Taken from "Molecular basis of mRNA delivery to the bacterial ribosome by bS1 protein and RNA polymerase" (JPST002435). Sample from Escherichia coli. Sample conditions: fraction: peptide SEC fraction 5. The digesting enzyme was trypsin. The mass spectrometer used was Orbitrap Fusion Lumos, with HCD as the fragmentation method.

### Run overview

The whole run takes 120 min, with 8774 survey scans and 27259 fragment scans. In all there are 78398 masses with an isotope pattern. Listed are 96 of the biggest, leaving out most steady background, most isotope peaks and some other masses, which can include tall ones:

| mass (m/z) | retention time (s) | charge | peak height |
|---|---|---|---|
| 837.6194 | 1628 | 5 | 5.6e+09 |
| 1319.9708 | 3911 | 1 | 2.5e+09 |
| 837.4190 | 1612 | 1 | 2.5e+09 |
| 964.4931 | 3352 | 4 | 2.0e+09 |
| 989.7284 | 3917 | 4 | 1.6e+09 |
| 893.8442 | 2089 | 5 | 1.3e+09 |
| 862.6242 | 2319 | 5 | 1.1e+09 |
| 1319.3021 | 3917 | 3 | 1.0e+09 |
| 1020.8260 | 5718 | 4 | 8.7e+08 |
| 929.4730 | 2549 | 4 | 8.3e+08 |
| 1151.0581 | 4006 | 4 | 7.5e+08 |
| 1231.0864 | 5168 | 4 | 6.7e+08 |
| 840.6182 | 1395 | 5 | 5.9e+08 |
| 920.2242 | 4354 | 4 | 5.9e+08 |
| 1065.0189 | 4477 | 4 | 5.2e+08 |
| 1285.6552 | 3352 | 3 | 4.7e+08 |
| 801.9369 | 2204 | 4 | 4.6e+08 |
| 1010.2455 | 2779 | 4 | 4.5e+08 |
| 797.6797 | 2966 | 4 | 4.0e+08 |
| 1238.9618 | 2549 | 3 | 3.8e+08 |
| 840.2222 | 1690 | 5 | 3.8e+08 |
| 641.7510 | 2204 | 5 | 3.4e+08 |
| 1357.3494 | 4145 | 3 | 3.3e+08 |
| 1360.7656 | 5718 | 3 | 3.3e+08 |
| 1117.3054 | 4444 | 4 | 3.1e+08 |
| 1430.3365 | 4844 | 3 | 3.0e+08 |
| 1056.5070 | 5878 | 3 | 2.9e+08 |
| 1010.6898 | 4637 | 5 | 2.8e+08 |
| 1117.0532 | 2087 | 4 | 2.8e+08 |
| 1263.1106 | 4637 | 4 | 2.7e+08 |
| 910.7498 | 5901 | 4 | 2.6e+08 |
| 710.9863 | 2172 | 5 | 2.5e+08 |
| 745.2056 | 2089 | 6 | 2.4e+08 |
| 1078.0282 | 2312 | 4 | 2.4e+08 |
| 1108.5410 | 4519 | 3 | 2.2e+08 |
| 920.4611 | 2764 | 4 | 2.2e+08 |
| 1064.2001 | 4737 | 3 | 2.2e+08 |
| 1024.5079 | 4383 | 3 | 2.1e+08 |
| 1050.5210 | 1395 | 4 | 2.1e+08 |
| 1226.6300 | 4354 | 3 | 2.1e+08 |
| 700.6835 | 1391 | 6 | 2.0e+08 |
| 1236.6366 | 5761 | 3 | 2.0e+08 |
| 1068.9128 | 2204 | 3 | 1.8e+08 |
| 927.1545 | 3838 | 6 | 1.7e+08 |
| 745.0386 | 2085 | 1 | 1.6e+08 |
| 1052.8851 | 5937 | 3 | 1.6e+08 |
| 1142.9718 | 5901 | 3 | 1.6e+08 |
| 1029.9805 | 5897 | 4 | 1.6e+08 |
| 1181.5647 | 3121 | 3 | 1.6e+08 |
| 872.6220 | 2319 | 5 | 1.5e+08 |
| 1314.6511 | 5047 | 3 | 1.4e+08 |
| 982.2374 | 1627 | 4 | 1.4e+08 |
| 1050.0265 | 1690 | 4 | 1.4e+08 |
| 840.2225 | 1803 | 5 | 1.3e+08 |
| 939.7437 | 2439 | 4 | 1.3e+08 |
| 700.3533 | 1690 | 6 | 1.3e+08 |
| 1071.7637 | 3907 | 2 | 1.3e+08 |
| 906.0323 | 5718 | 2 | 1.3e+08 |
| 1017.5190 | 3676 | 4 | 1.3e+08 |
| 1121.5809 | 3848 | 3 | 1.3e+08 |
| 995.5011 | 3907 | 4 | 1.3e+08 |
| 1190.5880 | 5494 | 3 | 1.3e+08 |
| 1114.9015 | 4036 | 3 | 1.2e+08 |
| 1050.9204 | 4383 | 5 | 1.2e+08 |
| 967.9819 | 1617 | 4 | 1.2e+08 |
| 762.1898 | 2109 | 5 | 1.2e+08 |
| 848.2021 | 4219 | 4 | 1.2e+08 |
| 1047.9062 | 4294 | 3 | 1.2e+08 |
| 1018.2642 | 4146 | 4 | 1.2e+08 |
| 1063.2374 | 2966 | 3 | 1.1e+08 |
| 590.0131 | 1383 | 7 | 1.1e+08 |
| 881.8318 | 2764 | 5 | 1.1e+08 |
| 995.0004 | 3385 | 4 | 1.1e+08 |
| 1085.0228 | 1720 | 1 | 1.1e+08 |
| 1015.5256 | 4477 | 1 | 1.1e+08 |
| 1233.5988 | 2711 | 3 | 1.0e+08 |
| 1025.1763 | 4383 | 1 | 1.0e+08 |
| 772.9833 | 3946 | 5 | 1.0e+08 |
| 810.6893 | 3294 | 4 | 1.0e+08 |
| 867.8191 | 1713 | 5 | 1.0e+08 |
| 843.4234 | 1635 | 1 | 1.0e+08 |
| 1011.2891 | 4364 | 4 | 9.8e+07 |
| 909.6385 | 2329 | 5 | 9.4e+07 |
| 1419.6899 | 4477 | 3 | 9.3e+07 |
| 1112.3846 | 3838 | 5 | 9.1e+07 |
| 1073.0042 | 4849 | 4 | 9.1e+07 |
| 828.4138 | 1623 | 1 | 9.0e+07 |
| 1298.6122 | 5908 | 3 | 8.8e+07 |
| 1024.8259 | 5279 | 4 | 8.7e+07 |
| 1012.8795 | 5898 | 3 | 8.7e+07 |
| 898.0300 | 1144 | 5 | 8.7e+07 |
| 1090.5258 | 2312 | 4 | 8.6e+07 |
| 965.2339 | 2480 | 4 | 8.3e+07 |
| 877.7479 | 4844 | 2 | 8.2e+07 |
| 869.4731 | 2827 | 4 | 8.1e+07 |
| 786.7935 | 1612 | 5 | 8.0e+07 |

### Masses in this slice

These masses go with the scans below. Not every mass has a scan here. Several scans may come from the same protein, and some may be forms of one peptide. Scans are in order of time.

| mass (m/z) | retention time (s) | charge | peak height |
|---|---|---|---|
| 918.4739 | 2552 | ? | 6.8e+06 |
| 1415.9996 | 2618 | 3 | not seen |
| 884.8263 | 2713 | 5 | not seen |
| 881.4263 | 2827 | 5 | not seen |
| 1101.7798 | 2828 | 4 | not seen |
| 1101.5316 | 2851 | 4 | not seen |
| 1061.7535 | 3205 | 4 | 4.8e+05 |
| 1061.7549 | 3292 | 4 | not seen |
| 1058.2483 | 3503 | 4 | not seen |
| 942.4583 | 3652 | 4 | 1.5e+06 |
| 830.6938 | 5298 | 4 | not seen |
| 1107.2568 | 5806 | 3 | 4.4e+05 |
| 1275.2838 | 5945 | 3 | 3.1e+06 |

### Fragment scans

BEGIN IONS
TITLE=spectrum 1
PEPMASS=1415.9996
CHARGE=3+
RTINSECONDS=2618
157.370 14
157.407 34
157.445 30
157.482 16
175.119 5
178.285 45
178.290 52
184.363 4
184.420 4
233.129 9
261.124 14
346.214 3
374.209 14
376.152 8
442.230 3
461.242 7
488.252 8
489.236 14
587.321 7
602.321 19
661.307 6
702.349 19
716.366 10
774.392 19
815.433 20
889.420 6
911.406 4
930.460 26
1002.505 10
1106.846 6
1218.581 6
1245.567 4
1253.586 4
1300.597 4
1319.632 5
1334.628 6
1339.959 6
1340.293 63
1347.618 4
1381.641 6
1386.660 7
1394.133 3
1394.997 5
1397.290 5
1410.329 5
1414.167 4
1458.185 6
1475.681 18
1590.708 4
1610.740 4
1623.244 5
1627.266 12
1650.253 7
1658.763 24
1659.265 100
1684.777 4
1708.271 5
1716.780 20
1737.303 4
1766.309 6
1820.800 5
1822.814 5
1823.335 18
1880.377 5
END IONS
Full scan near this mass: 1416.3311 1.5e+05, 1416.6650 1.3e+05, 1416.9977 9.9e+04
Ions assigned: 930.460 (b8); 1658.763 (y30^2+); 815.433 (b7); 602.321 (b5); 702.349 (internal PYINVD); 774.392 (y6); 1475.681 (y13); 489.236 (b4); 374.209 (internal PYI); 1002.505 (y8); 716.366 (b6); 376.152 (internal DPY); 488.252 (internal PYIN); 587.321 (internal PYINV); 461.242 (a4); 1650.253 (y30-NH3^2+); 1339.959 (y36^3+); 661.307 (y5); 1218.581 (y10); 889.420 (y7); 175.119 (y1); 1820.800 (y16); 1410.329 (precursor-NH3^3+); 1319.632 (b24-H2O^2+); 1347.618 (y11); 1590.708 (y14); 1300.597 (y23-NH3^2+); 1414.167 (y25^2+); 346.214 (internal VFV); 442.230 (internal INVD)
Candidate: LDPYINVDPGTM(+15.99)SPIQHGEVFVTEDGAETDLDLGHYER
Certainty: 0.90
Not ruled out: none in contention
Protein: CTP synthase (pyrG, P0A7E7)

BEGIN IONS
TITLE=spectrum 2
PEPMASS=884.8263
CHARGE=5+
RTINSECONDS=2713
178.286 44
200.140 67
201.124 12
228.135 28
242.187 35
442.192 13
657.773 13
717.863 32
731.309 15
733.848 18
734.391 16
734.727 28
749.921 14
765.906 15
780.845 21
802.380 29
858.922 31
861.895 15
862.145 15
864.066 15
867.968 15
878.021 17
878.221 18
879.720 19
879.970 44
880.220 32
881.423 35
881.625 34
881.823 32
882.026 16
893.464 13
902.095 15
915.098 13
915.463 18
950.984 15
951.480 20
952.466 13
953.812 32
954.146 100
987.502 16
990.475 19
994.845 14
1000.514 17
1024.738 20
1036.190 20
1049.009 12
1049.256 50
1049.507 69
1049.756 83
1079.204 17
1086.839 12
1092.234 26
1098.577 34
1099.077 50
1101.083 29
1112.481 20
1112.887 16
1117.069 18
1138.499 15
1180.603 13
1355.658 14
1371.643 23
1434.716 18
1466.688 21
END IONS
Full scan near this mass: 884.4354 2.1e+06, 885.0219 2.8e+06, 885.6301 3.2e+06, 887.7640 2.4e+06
Ions assigned: 954.146 (y24^3+ M+1); 1099.077 (y19^2+ M+1); 1098.577 (y19^2+); 953.812 (y24^3+); 858.922 (y14^2+); 802.380 (y13^2+); 780.845 (b14^2+); 951.480 (y16^2+ M+1); 1112.481 (b19^2+); 915.463 (y15^2+); 1000.514 (y17^2+); 950.984 (y16^2+); 731.309 (b13^2+); 864.066 (b23^3+); 1355.658 (y11-H2O); 657.773 (b12^2+); 442.192 (b8^2+)
Candidate: HVANM(+15.99)ENANSTEFVPDC(+57.02)KYPVVALITEWRDENGNVEVR with an M+1 precursor
Certainty: 0.90
Not ruled out: none in contention
Protein: CTP synthase (pyrG, P0A7E7)

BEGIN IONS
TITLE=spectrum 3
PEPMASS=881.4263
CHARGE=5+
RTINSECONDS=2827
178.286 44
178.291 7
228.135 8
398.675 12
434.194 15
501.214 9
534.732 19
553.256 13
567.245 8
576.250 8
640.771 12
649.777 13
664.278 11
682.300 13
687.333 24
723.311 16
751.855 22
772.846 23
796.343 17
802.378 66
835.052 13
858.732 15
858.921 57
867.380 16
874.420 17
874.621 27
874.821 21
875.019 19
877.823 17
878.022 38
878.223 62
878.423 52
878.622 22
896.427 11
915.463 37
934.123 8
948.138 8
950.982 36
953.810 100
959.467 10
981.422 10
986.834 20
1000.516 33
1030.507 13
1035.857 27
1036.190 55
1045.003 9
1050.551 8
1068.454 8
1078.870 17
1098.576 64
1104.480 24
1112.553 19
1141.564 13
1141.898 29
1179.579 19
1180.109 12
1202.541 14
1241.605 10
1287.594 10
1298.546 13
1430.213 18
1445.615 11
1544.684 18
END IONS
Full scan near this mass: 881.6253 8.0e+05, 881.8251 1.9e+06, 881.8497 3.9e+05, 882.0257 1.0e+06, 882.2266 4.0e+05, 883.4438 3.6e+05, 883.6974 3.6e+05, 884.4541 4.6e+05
Ions assigned: 953.810 (y24^3+); 802.378 (y13^2+); 1098.576 (y19^2+); 878.223 (precursor-NH3^5+ M+1); 858.921 (y14^2+); 1036.190 (y26^3+ M+1); 878.423 (precursor-NH3^5+ M+2); 878.022 (precursor-NH3^5+); 915.463 (y15^2+); 950.982 (y16^2+); 1000.516 (y17^2+); 1141.898 (y29^3+ M+1); 1035.857 (y26^3+); 687.333 (y11^2+); 1104.480 (b19^2+); 772.846 (b14^2+); 878.622 (precursor-NH3^5+ M+3); 751.855 (y12^2+); 986.834 (y25^3+); 534.732 (b10^2+); 1179.579 (y30^3+); 1112.553 (y28^3+); 1430.213 (y24^2+); 1544.684 (b14); 796.343 (b7); 1078.870 (y27^3+); 877.823 (precursor-H2O^5+); 867.380 (b8); 723.311 (b13^2+); 858.732 (b23^3+); 434.194 (b8^2+); 1202.541 (b21^2+); 682.300 (b6); 1298.546 (b12); 835.052 (b22^3+); 553.256 (b5); 1141.564 (y29^3+); 649.777 (b12^2+); 640.771 (b12-H2O^2+); 398.675 (b7^2+); 1180.109 (y20^2+); 896.427 (b24^3+); 1445.615 (b13); 664.278 (internal PDC(+57.02)KY); 1287.594 (b23^2+); 981.422 (b9); 501.214 (internal PDC(+57.02)K); 1068.454 (b10); 934.123 (b25^3+); 576.250 (b11-H2O^2+)
Candidate: HVANMENANSTEFVPDC(+57.02)KYPVVALITEWRDENGNVEVR
Certainty: 0.99
Not ruled out: none in contention
Protein: CTP synthase (pyrG, P0A7E7)

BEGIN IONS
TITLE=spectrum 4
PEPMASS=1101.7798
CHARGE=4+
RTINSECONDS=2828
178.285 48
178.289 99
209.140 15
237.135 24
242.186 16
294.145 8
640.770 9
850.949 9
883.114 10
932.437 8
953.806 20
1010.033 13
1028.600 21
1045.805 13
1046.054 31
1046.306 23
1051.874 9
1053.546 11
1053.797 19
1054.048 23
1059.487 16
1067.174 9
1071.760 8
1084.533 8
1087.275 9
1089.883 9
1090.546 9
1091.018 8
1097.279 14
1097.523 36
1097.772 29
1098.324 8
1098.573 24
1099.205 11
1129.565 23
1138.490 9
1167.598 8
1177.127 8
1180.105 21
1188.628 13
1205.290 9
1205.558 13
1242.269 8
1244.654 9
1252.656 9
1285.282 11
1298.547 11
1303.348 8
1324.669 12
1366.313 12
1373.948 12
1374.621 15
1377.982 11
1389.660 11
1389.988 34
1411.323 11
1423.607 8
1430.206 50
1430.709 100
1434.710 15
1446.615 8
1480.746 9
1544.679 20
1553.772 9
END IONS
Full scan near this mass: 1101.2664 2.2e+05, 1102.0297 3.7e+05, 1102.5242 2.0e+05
Ions assigned: none
Candidate: not identified

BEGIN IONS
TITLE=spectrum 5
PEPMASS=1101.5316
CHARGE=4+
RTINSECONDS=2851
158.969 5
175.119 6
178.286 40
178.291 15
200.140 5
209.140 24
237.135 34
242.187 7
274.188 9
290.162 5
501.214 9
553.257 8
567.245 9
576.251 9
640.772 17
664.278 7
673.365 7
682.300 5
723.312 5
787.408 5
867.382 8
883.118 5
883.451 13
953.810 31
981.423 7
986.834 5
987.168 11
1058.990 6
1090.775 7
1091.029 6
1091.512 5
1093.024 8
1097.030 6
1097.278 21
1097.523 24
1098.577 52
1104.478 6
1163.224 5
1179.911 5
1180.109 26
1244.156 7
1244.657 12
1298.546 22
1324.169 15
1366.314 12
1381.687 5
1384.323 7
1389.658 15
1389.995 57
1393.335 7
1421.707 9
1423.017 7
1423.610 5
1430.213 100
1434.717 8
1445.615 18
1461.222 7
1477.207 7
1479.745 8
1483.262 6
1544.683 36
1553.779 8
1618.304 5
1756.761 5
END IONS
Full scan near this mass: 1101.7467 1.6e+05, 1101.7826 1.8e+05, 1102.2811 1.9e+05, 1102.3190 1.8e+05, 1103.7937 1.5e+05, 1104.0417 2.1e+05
Same neutral mass as scan 3, in a different charge state and at about the same time. Shared peaks include that scan's b13^2+, b14, b19^2+, y19^2+, y20^2+, y24^2+, y24^3+ and y25^3+.
Ions assigned: 1430.213 (y24^2+); 1389.995 (y36^3+ M+1); 1098.577 (y19^2+); 1544.683 (b14); 237.135 (b2); 953.810 (y24^3+); 1180.109 (y20^2+); 1097.523 (precursor-NH3^4+ M+1); 209.140 (a2); 1298.546 (b12); 1097.278 (precursor-NH3^4+); 1445.615 (b13); 640.772 (b12-H2O^2+); 1389.658 (y36^3+); 1324.169 (y22^2+); 883.451 (y22^3+ M+1); 1244.657 (y21^2+ M+1); 987.168 (y25^3+ M+1); 274.188 (y2); 576.251 (b11-H2O^2+); 1421.707 (y24-NH3^2+); 501.214 (internal PDC(+57.02)K); 867.382 (b8); 1479.745 (y25^2+); 553.257 (b5); 673.365 (y6); 1244.156 (y21^2+); 664.278 (internal PDC(+57.02)KY); 981.423 (b9); 1097.030 (precursor-H2O^4+); 1104.478 (b19^2+); 175.119 (y1); 723.312 (b13^2+); 1381.687 (y23^2+); 1756.761 (b16); 290.162 (b3-H2O); 986.834 (y25^3+); 1163.224 (b30^3+); 787.408 (y7); 682.300 (b6); 883.118 (y22^3+)
Candidate: HVANMENANSTEFVPDC(+57.02)KYPVVALITEWRDENGNVEVR
Certainty: 0.90
Not ruled out: none in contention
Protein: CTP synthase (pyrG, P0A7E7)

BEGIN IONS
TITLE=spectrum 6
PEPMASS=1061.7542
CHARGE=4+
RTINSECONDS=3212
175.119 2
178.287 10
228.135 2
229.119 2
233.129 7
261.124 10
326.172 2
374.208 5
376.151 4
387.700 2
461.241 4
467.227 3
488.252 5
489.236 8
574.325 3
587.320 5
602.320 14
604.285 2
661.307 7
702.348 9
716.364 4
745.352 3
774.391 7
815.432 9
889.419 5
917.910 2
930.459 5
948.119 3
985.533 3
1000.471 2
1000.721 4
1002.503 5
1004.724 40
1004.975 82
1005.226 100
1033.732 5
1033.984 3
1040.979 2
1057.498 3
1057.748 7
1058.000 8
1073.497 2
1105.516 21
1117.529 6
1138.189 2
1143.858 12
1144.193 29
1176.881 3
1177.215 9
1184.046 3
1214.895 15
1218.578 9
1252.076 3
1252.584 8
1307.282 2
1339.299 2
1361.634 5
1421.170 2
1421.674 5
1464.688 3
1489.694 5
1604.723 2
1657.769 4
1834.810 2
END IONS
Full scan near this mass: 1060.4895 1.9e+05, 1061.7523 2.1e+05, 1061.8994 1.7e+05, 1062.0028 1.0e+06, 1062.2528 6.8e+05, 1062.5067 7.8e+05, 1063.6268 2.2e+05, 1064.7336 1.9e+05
Compared with scan 1, the neutral mass is about 1.99 Da lighter. Recurring here: that scan's b7, b8, y1, y5, y6, y7, y8 and y10. Shifted by that mass, divided by the ion's charge: scan 1's y30^2+ to 1657.769, y36^3+ to 1339.299.
Ions assigned: 1005.226 (y36^4+ M+2); 1004.975 (y36^4+ M+1); 1004.724 (y36^4+); 1144.193 (y31^3+ M+1); 1105.516 (y30^3+); 1214.895 (y33^3+); 602.320 (b5); 1143.858 (y31^3+); 1177.215 (y32^3+ M+1); 815.432 (b7); 1218.578 (y10); 702.348 (internal PYINVD); 1252.584 (y34^3+); 1058.000 (precursor-NH3^4+ M+2); 489.236 (b4); 661.307 (y5); 1057.748 (precursor-NH3^4+ M+1); 774.391 (y6); 1117.529 (y9); 889.419 (y7); 1421.674 (y25^2+ M+1); 1361.634 (y11); 374.208 (internal PYI); 1002.503 (y8); 1489.694 (y13); 587.320 (internal PYINV); 930.459 (b8); 488.252 (internal PYIN); 376.151 (internal DPY); 1657.769 (y30^2+); 716.364 (b6); 461.241 (a4); 467.227 (y3); 574.325 (a5); 1176.881 (y32^3+); 1057.498 (precursor-NH3^4+); 1464.688 (y26^2+); 745.352 (y13^2+); 1252.076 (y22^2+); 1834.810 (y16); 1421.170 (y25^2+); 1339.299 (y36^3+); 917.910 (y16^2+); 326.172 (b3); 229.119 (b2); 175.119 (y1); 387.700 (y6^2+); 1604.723 (y14); 1040.979 (y18^2+); 604.285 (y4)
Candidate: LDPYINVDPGTMSPIQHGEVFVTEDGAE(+14.02)TDLDLGHYER
Certainty: 0.90
Not ruled out: none in contention
Protein: CTP synthase (pyrG, P0A7E7)

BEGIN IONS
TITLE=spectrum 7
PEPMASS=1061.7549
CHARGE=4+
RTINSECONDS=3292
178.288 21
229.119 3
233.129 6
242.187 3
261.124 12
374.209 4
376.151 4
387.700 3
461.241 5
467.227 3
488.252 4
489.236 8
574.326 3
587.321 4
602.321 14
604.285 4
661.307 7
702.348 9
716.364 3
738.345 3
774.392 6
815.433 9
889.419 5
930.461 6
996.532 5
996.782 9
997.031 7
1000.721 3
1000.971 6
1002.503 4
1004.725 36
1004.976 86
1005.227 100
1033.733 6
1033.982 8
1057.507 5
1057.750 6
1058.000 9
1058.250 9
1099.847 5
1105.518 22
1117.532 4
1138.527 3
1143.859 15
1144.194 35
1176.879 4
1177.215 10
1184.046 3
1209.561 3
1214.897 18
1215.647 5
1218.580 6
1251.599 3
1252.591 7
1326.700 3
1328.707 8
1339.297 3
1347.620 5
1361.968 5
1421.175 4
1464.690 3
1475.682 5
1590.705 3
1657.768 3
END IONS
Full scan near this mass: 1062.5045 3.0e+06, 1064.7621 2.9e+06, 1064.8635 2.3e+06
Same precursor as scan 6. A modification may sit on another residue here, which would move the fragments between the two sites. Recurring here: that scan's y30^2+, y30^3+, y31^3+, y32^3+, y33^3+, y34^3+, y36^3+ and y36^4+.
Ions assigned: 1005.227 (y36^4+ M+2); 1004.976 (y36^4+ M+1); 1004.725 (y36^4+); 1144.194 (y31^3+ M+1); 1105.518 (y30^3+); 1214.897 (y33^3+); 1143.859 (y31^3+); 602.321 (b5); 1177.215 (y32^3+ M+1); 815.433 (b7); 702.348 (internal PYINVD); 489.236 (b4); 1252.591 (y34^3+); 661.307 (y5); 930.461 (b8); 774.392 (y6); 1218.580 (y10); 1347.620 (y11); 1475.682 (y13); 889.419 (y7); 461.241 (a4); 1421.175 (y25^2+); 376.151 (internal DPY); 1117.532 (y9); 374.209 (internal PYI); 488.252 (internal PYIN); 1176.879 (y32^3+); 604.285 (y4); 587.321 (internal PYINV); 1002.503 (y8); 1464.690 (y26^2+); 229.119 (b2); 1657.768 (y30^2+); 467.227 (y3); 574.326 (a5); 716.364 (b6); 738.345 (y13^2+); 1339.297 (y36^3+); 1590.705 (y14); 387.700 (y6^2+)
Candidate: LDPYINVDPGTMSPIQHGE(+14.02)VFVTEDGAETDLDLGHYER
Certainty: 0.65
Not ruled out: LDPYINVDPGTMSPIQHGEVFVTE(+14.02)DGAETDLDLGHYER (prob. 0.15); another sequence or form (prob. 0.20)
Protein: CTP synthase (pyrG, P0A7E7), if the peptide is right

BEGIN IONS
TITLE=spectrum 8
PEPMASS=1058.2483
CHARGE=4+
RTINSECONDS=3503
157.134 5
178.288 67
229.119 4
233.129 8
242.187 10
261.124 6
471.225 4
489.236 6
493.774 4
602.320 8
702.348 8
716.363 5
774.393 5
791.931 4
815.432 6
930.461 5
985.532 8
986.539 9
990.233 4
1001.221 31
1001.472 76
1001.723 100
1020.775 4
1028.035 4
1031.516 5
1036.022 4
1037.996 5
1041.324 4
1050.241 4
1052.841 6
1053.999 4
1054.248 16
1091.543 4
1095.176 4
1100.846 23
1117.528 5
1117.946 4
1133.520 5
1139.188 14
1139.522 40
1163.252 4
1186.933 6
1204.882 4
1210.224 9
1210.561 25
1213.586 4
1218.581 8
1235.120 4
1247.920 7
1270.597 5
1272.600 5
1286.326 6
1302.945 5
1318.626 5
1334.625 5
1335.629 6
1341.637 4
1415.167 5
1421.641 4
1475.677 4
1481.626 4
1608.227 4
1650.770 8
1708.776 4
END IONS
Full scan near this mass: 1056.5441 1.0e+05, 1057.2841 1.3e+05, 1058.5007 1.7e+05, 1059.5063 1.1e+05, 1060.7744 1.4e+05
Against scan 6, this peptide measures about 14.02 Da lighter. The peaks in common include scan 6's b4, b5, b6, b7, b8, y6, y9 and y10. Shifted by that mass, divided by the ion's charge: that scan's y13 to 1475.677, y30^2+ to 1650.770, y30^3+ to 1100.846, y31^3+ to 1139.188, y33^3+ to 1210.224.
Ions assigned: 1001.723 (y36^4+ M+2); 1001.472 (y36^4+ M+1); 1139.522 (y20-NH3^2+); 1001.221 (y36^4+); 1210.561 (y33^3+ M+1); 1100.846 (y30^3+); 1054.248 (precursor-NH3^4+ M+1); 1139.188 (y31^3+); 1210.224 (y33^3+); 602.320 (b5); 702.348 (internal PYINVD); 1218.581 (y10); 1650.770 (y30^2+); 1247.920 (y34^3+); 815.432 (b7); 489.236 (b4); 1334.625 (y36^3+); 930.461 (b8); 774.393 (y6); 716.363 (b6); 1117.528 (y9); 1053.999 (precursor-NH3^4+); 229.119 (b2); 471.225 (b4-H2O); 1475.677 (y13)
Candidate: LDPYINVDPGTMSPIQHGEVFVTEDGAETDLDLGHYER
Certainty: 0.90
Not ruled out: none in contention
Protein: CTP synthase (pyrG, P0A7E7)

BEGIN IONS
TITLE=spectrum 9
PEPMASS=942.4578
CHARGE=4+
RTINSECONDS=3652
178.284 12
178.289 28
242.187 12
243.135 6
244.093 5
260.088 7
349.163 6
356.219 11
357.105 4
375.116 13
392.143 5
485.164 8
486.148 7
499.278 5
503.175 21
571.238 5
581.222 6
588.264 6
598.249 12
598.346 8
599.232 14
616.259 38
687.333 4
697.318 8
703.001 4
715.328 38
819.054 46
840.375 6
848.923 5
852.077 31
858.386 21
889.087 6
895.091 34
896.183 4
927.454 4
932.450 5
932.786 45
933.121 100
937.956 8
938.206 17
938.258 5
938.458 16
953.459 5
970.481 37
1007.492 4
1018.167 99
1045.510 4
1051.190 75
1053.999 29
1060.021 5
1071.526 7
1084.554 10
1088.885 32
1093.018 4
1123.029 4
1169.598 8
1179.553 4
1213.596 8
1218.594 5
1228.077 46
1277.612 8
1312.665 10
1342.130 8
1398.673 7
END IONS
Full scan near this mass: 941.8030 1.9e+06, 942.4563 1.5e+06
Ions assigned: 933.121 (y23^3+ M+1); 1018.167 (y25^3+); 1051.190 (y26^3+); 819.054 (y20^3+); 1228.077 (y20^2+); 932.786 (y23^3+); 616.259 (b6); 715.328 (b7); 970.481 (y24^3+); 895.091 (y22^3+); 1088.885 (y27^3+); 852.077 (y21^3+); 1053.999 (y17^2+); 858.386 (b8); 503.175 (b5); 938.206 (precursor-NH3^4+); 938.458 (precursor-NH3^4+ M+1); 599.232 (b6-NH3); 375.116 (b4); 598.249 (b6-H2O); 356.219 (internal LVE(+14.02)); 1084.554 (b10); 1312.665 (b12); 485.164 (b5-H2O); 1213.596 (b11); 697.318 (b7-H2O); 1277.612 (y21^2+); 937.956 (precursor-H2O^4+); 1342.130 (y22^2+); 1071.526 (y9); 1398.673 (y23^2+); 486.148 (b5-NH3); 260.088 (b3); 588.264 (a6); 243.135 (internal VE(+14.02)); 840.375 (b8-H2O); 349.163 (internal PNH); 1218.594 (y10); 953.459 (b9-H2O); 499.278 (internal E(+14.02)IIE); 244.093 (internal DQ); 1179.553 (y19^2+); 357.105 (b4-H2O); 687.333 (a7); 703.001 (y17^3+)
Candidate: SGDDQLVE(+14.02)IIEVPNHPWFVAC(+57.02)QFHPEFTSTPR
Certainty: 0.40
Not ruled out: another sequence or form (prob. 0.60)
Protein: CTP synthase (pyrG, P0A7E7), if the peptide is right

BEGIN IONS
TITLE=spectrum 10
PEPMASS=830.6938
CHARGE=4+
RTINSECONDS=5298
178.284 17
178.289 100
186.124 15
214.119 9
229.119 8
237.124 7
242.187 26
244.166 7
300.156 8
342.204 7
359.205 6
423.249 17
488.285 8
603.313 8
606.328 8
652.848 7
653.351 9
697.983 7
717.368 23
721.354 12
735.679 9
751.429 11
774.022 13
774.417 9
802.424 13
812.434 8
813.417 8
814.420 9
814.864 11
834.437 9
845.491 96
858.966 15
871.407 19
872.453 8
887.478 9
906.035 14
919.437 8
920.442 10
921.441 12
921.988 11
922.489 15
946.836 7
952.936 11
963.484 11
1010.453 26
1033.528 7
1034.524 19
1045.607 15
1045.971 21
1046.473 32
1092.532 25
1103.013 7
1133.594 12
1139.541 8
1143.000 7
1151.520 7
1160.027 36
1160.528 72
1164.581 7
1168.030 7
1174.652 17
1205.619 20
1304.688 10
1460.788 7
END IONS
Ions assigned: 845.491 (y7); 1092.532 (b11); 717.368 (b14^2+); 1205.619 (b12); 423.249 (y7^2+); 1174.652 (y10); 922.489 (b19-H2O^2+ M+1); 858.966 (y16^2+); 1045.607 (y9); 802.424 (b16^2+); 921.988 (b19-H2O^2+); 1304.688 (b13); 887.478 (y17^2+); 653.351 (b13^2+ M+1); 872.453 (b18-H2O^2+); 300.156 (internal LEG); 603.313 (b12^2+); 488.285 (y4); 342.204 (b3); 652.848 (b13^2+)
Candidate: VLEGGEGHDVVLVEIGGTVGDIESLPFLEAIR
Certainty: 0.90
Not ruled out: none in contention
Protein: CTP synthase (pyrG, P0A7E7)

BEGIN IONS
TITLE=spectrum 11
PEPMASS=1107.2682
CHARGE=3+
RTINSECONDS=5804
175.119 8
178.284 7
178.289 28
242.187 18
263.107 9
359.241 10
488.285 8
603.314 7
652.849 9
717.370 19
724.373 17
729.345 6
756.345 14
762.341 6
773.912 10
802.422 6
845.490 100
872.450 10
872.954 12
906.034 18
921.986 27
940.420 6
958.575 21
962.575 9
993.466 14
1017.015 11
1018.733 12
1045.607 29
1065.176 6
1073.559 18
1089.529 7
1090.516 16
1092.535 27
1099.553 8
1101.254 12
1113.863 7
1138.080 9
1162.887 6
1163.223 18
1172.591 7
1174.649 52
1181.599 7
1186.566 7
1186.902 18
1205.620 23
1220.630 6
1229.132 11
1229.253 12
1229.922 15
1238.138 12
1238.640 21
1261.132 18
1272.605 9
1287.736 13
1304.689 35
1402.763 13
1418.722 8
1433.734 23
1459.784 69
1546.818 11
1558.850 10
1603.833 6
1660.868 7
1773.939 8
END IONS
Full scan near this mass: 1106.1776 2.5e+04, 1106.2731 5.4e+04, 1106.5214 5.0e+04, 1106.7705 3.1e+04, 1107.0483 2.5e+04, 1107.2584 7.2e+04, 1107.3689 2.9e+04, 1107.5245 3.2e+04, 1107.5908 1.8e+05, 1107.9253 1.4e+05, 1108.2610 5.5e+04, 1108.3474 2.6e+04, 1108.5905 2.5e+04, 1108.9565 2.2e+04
Same neutral mass as scan 10, in a different charge state, but 8 min later. The peaks in common include scan 10's b13, b13^2+, b14^2+, b16^2+, y4, y7, y9 and y10.
Ions assigned: 845.490 (y7); 1459.784 (y13); 1174.649 (y10); 1304.689 (b13); 1045.607 (y9); 1092.535 (b11); 921.986 (b19-H2O^2+); 1433.734 (b14); 1205.620 (b12); 1238.640 (b25^2+ M+1); 958.575 (y8); 717.370 (b14^2+); 1073.559 (b22^2+); 993.466 (b10); 1402.763 (y12); 1287.736 (y11); 1101.254 (precursor-H2O^3+); 872.954 (b18-H2O^2+ M+1); 1238.138 (b25^2+); 1546.818 (b15); 1229.132 (b25-H2O^2+); 1017.015 (b21^2+); 872.450 (b18-H2O^2+); 359.241 (y3); 773.912 (b15^2+); 1558.850 (y14); 1138.080 (b23^2+); 652.849 (b13^2+); 175.119 (y1); 1773.939 (y17); 488.285 (y4); 1660.868 (b17); 1181.599 (b24^2+); 1172.591 (b24-H2O^2+); 603.314 (b12^2+); 1603.833 (b16); 802.422 (b16^2+)
Candidate: VLEGGEGHDVVLVEIGGTVGDIESLPFLEAIR
Certainty: 0.90
Not ruled out: none in contention
Protein: CTP synthase (pyrG, P0A7E7)

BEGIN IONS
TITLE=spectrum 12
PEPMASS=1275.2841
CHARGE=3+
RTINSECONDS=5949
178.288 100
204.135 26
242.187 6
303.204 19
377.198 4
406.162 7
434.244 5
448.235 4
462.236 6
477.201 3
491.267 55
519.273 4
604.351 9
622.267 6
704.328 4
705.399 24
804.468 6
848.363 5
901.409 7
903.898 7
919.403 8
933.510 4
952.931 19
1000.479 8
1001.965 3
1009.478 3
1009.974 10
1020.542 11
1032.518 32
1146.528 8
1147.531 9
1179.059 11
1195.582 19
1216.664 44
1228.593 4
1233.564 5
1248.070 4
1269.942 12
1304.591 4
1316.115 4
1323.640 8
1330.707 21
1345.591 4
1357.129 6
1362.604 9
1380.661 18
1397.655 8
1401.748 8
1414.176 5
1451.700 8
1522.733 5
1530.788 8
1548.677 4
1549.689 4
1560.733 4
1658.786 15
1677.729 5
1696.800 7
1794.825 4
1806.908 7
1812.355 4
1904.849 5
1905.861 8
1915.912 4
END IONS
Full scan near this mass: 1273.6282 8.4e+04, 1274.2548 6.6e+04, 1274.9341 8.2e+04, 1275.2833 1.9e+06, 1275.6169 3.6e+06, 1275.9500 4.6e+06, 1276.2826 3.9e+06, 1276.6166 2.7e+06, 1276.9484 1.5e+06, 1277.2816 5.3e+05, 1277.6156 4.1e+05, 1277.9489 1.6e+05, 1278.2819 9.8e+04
Ions assigned: 491.267 (y5); 1216.664 (y12); 204.135 (y2); 705.399 (y7); 1330.707 (y13); 303.204 (y3); 1020.542 (y10); 1362.604 (b12); 604.351 (y6); 1147.531 (b10 M+1); 919.403 (b8); 1905.861 (b16 M+1); 1146.528 (b10); 1401.748 (y14); 1530.788 (y15); 1806.908 (y17); 406.162 (internal FEE); 622.267 (b5); 462.236 (b4); 804.468 (y8); 1233.564 (b11); 1904.849 (b16); 434.244 (y4); 848.363 (b7); 1677.729 (b14); 933.510 (y9); 1549.689 (b13 M+1); 1548.677 (b13); 477.201 (internal FEEA)
Candidate: FSLNC(+57.02)PEANLSEWEQVIFEEANPVSEVTIGMVGK
Certainty: 0.99
Not ruled out: none in contention
Protein: CTP synthase (pyrG, P0A7E7)
Probably mixed in: AEVMDVANAVLDGTDAVMLSAETAAGQYPSETVAAMAR, 3+, precursor 1275.94. Ions: 377.198 (y3); 448.235 (y4); 519.273 (y5); 901.409 (b9); 1000.479 (b10); 1032.518 (y10); 1195.582 (y11); 1228.593 (b12); 1323.640 (y12); 1380.661 (y13); 1451.700 (y14); 1522.733 (y15); 1915.912 (b19)

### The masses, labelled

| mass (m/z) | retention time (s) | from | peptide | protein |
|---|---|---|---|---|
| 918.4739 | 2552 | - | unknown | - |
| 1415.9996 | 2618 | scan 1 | LDPYINVDPGTM(+15.99)SPIQHGEVFVTEDGAETDLDLGHYER | pyrG |
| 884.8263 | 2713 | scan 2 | HVANM(+15.99)ENANSTEFVPDC(+57.02)KYPVVALITEWRDENGNVEVR with an M+1 precursor | pyrG |
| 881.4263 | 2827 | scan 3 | HVANMENANSTEFVPDC(+57.02)KYPVVALITEWRDENGNVEVR | pyrG |
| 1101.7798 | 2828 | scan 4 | unknown | - |
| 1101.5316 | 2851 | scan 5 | HVANMENANSTEFVPDC(+57.02)KYPVVALITEWRDENGNVEVR | pyrG |
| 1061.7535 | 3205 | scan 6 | LDPYINVDPGTMSPIQHGEVFVTEDGAE(+14.02)TDLDLGHYER | pyrG |
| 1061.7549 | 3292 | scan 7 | LDPYINVDPGTMSPIQHGE(+14.02)VFVTEDGAETDLDLGHYER (uncertain) | pyrG, if the peptide is right |
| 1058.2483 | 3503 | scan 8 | LDPYINVDPGTMSPIQHGEVFVTEDGAETDLDLGHYER | pyrG |
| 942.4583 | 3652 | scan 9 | SGDDQLVE(+14.02)IIEVPNHPWFVAC(+57.02)QFHPEFTSTPR (only a guess) | pyrG, if the peptide is right |
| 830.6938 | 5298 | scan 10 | VLEGGEGHDVVLVEIGGTVGDIESLPFLEAIR | pyrG |
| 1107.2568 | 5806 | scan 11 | VLEGGEGHDVVLVEIGGTVGDIESLPFLEAIR | pyrG |
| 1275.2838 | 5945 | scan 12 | FSLNC(+57.02)PEANLSEWEQVIFEEANPVSEVTIGMVGK | pyrG |

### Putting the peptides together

- Scans 1, 2, 3, 5, 6, 8, 10, 11 and 12: 4 peptides of CTP synthase (pyrG, P0A7E7). These scans cover residues 41-78, 127-158, 264-297 and 392-429 of its 545 residues. Scans 7 and 9 may belong here too.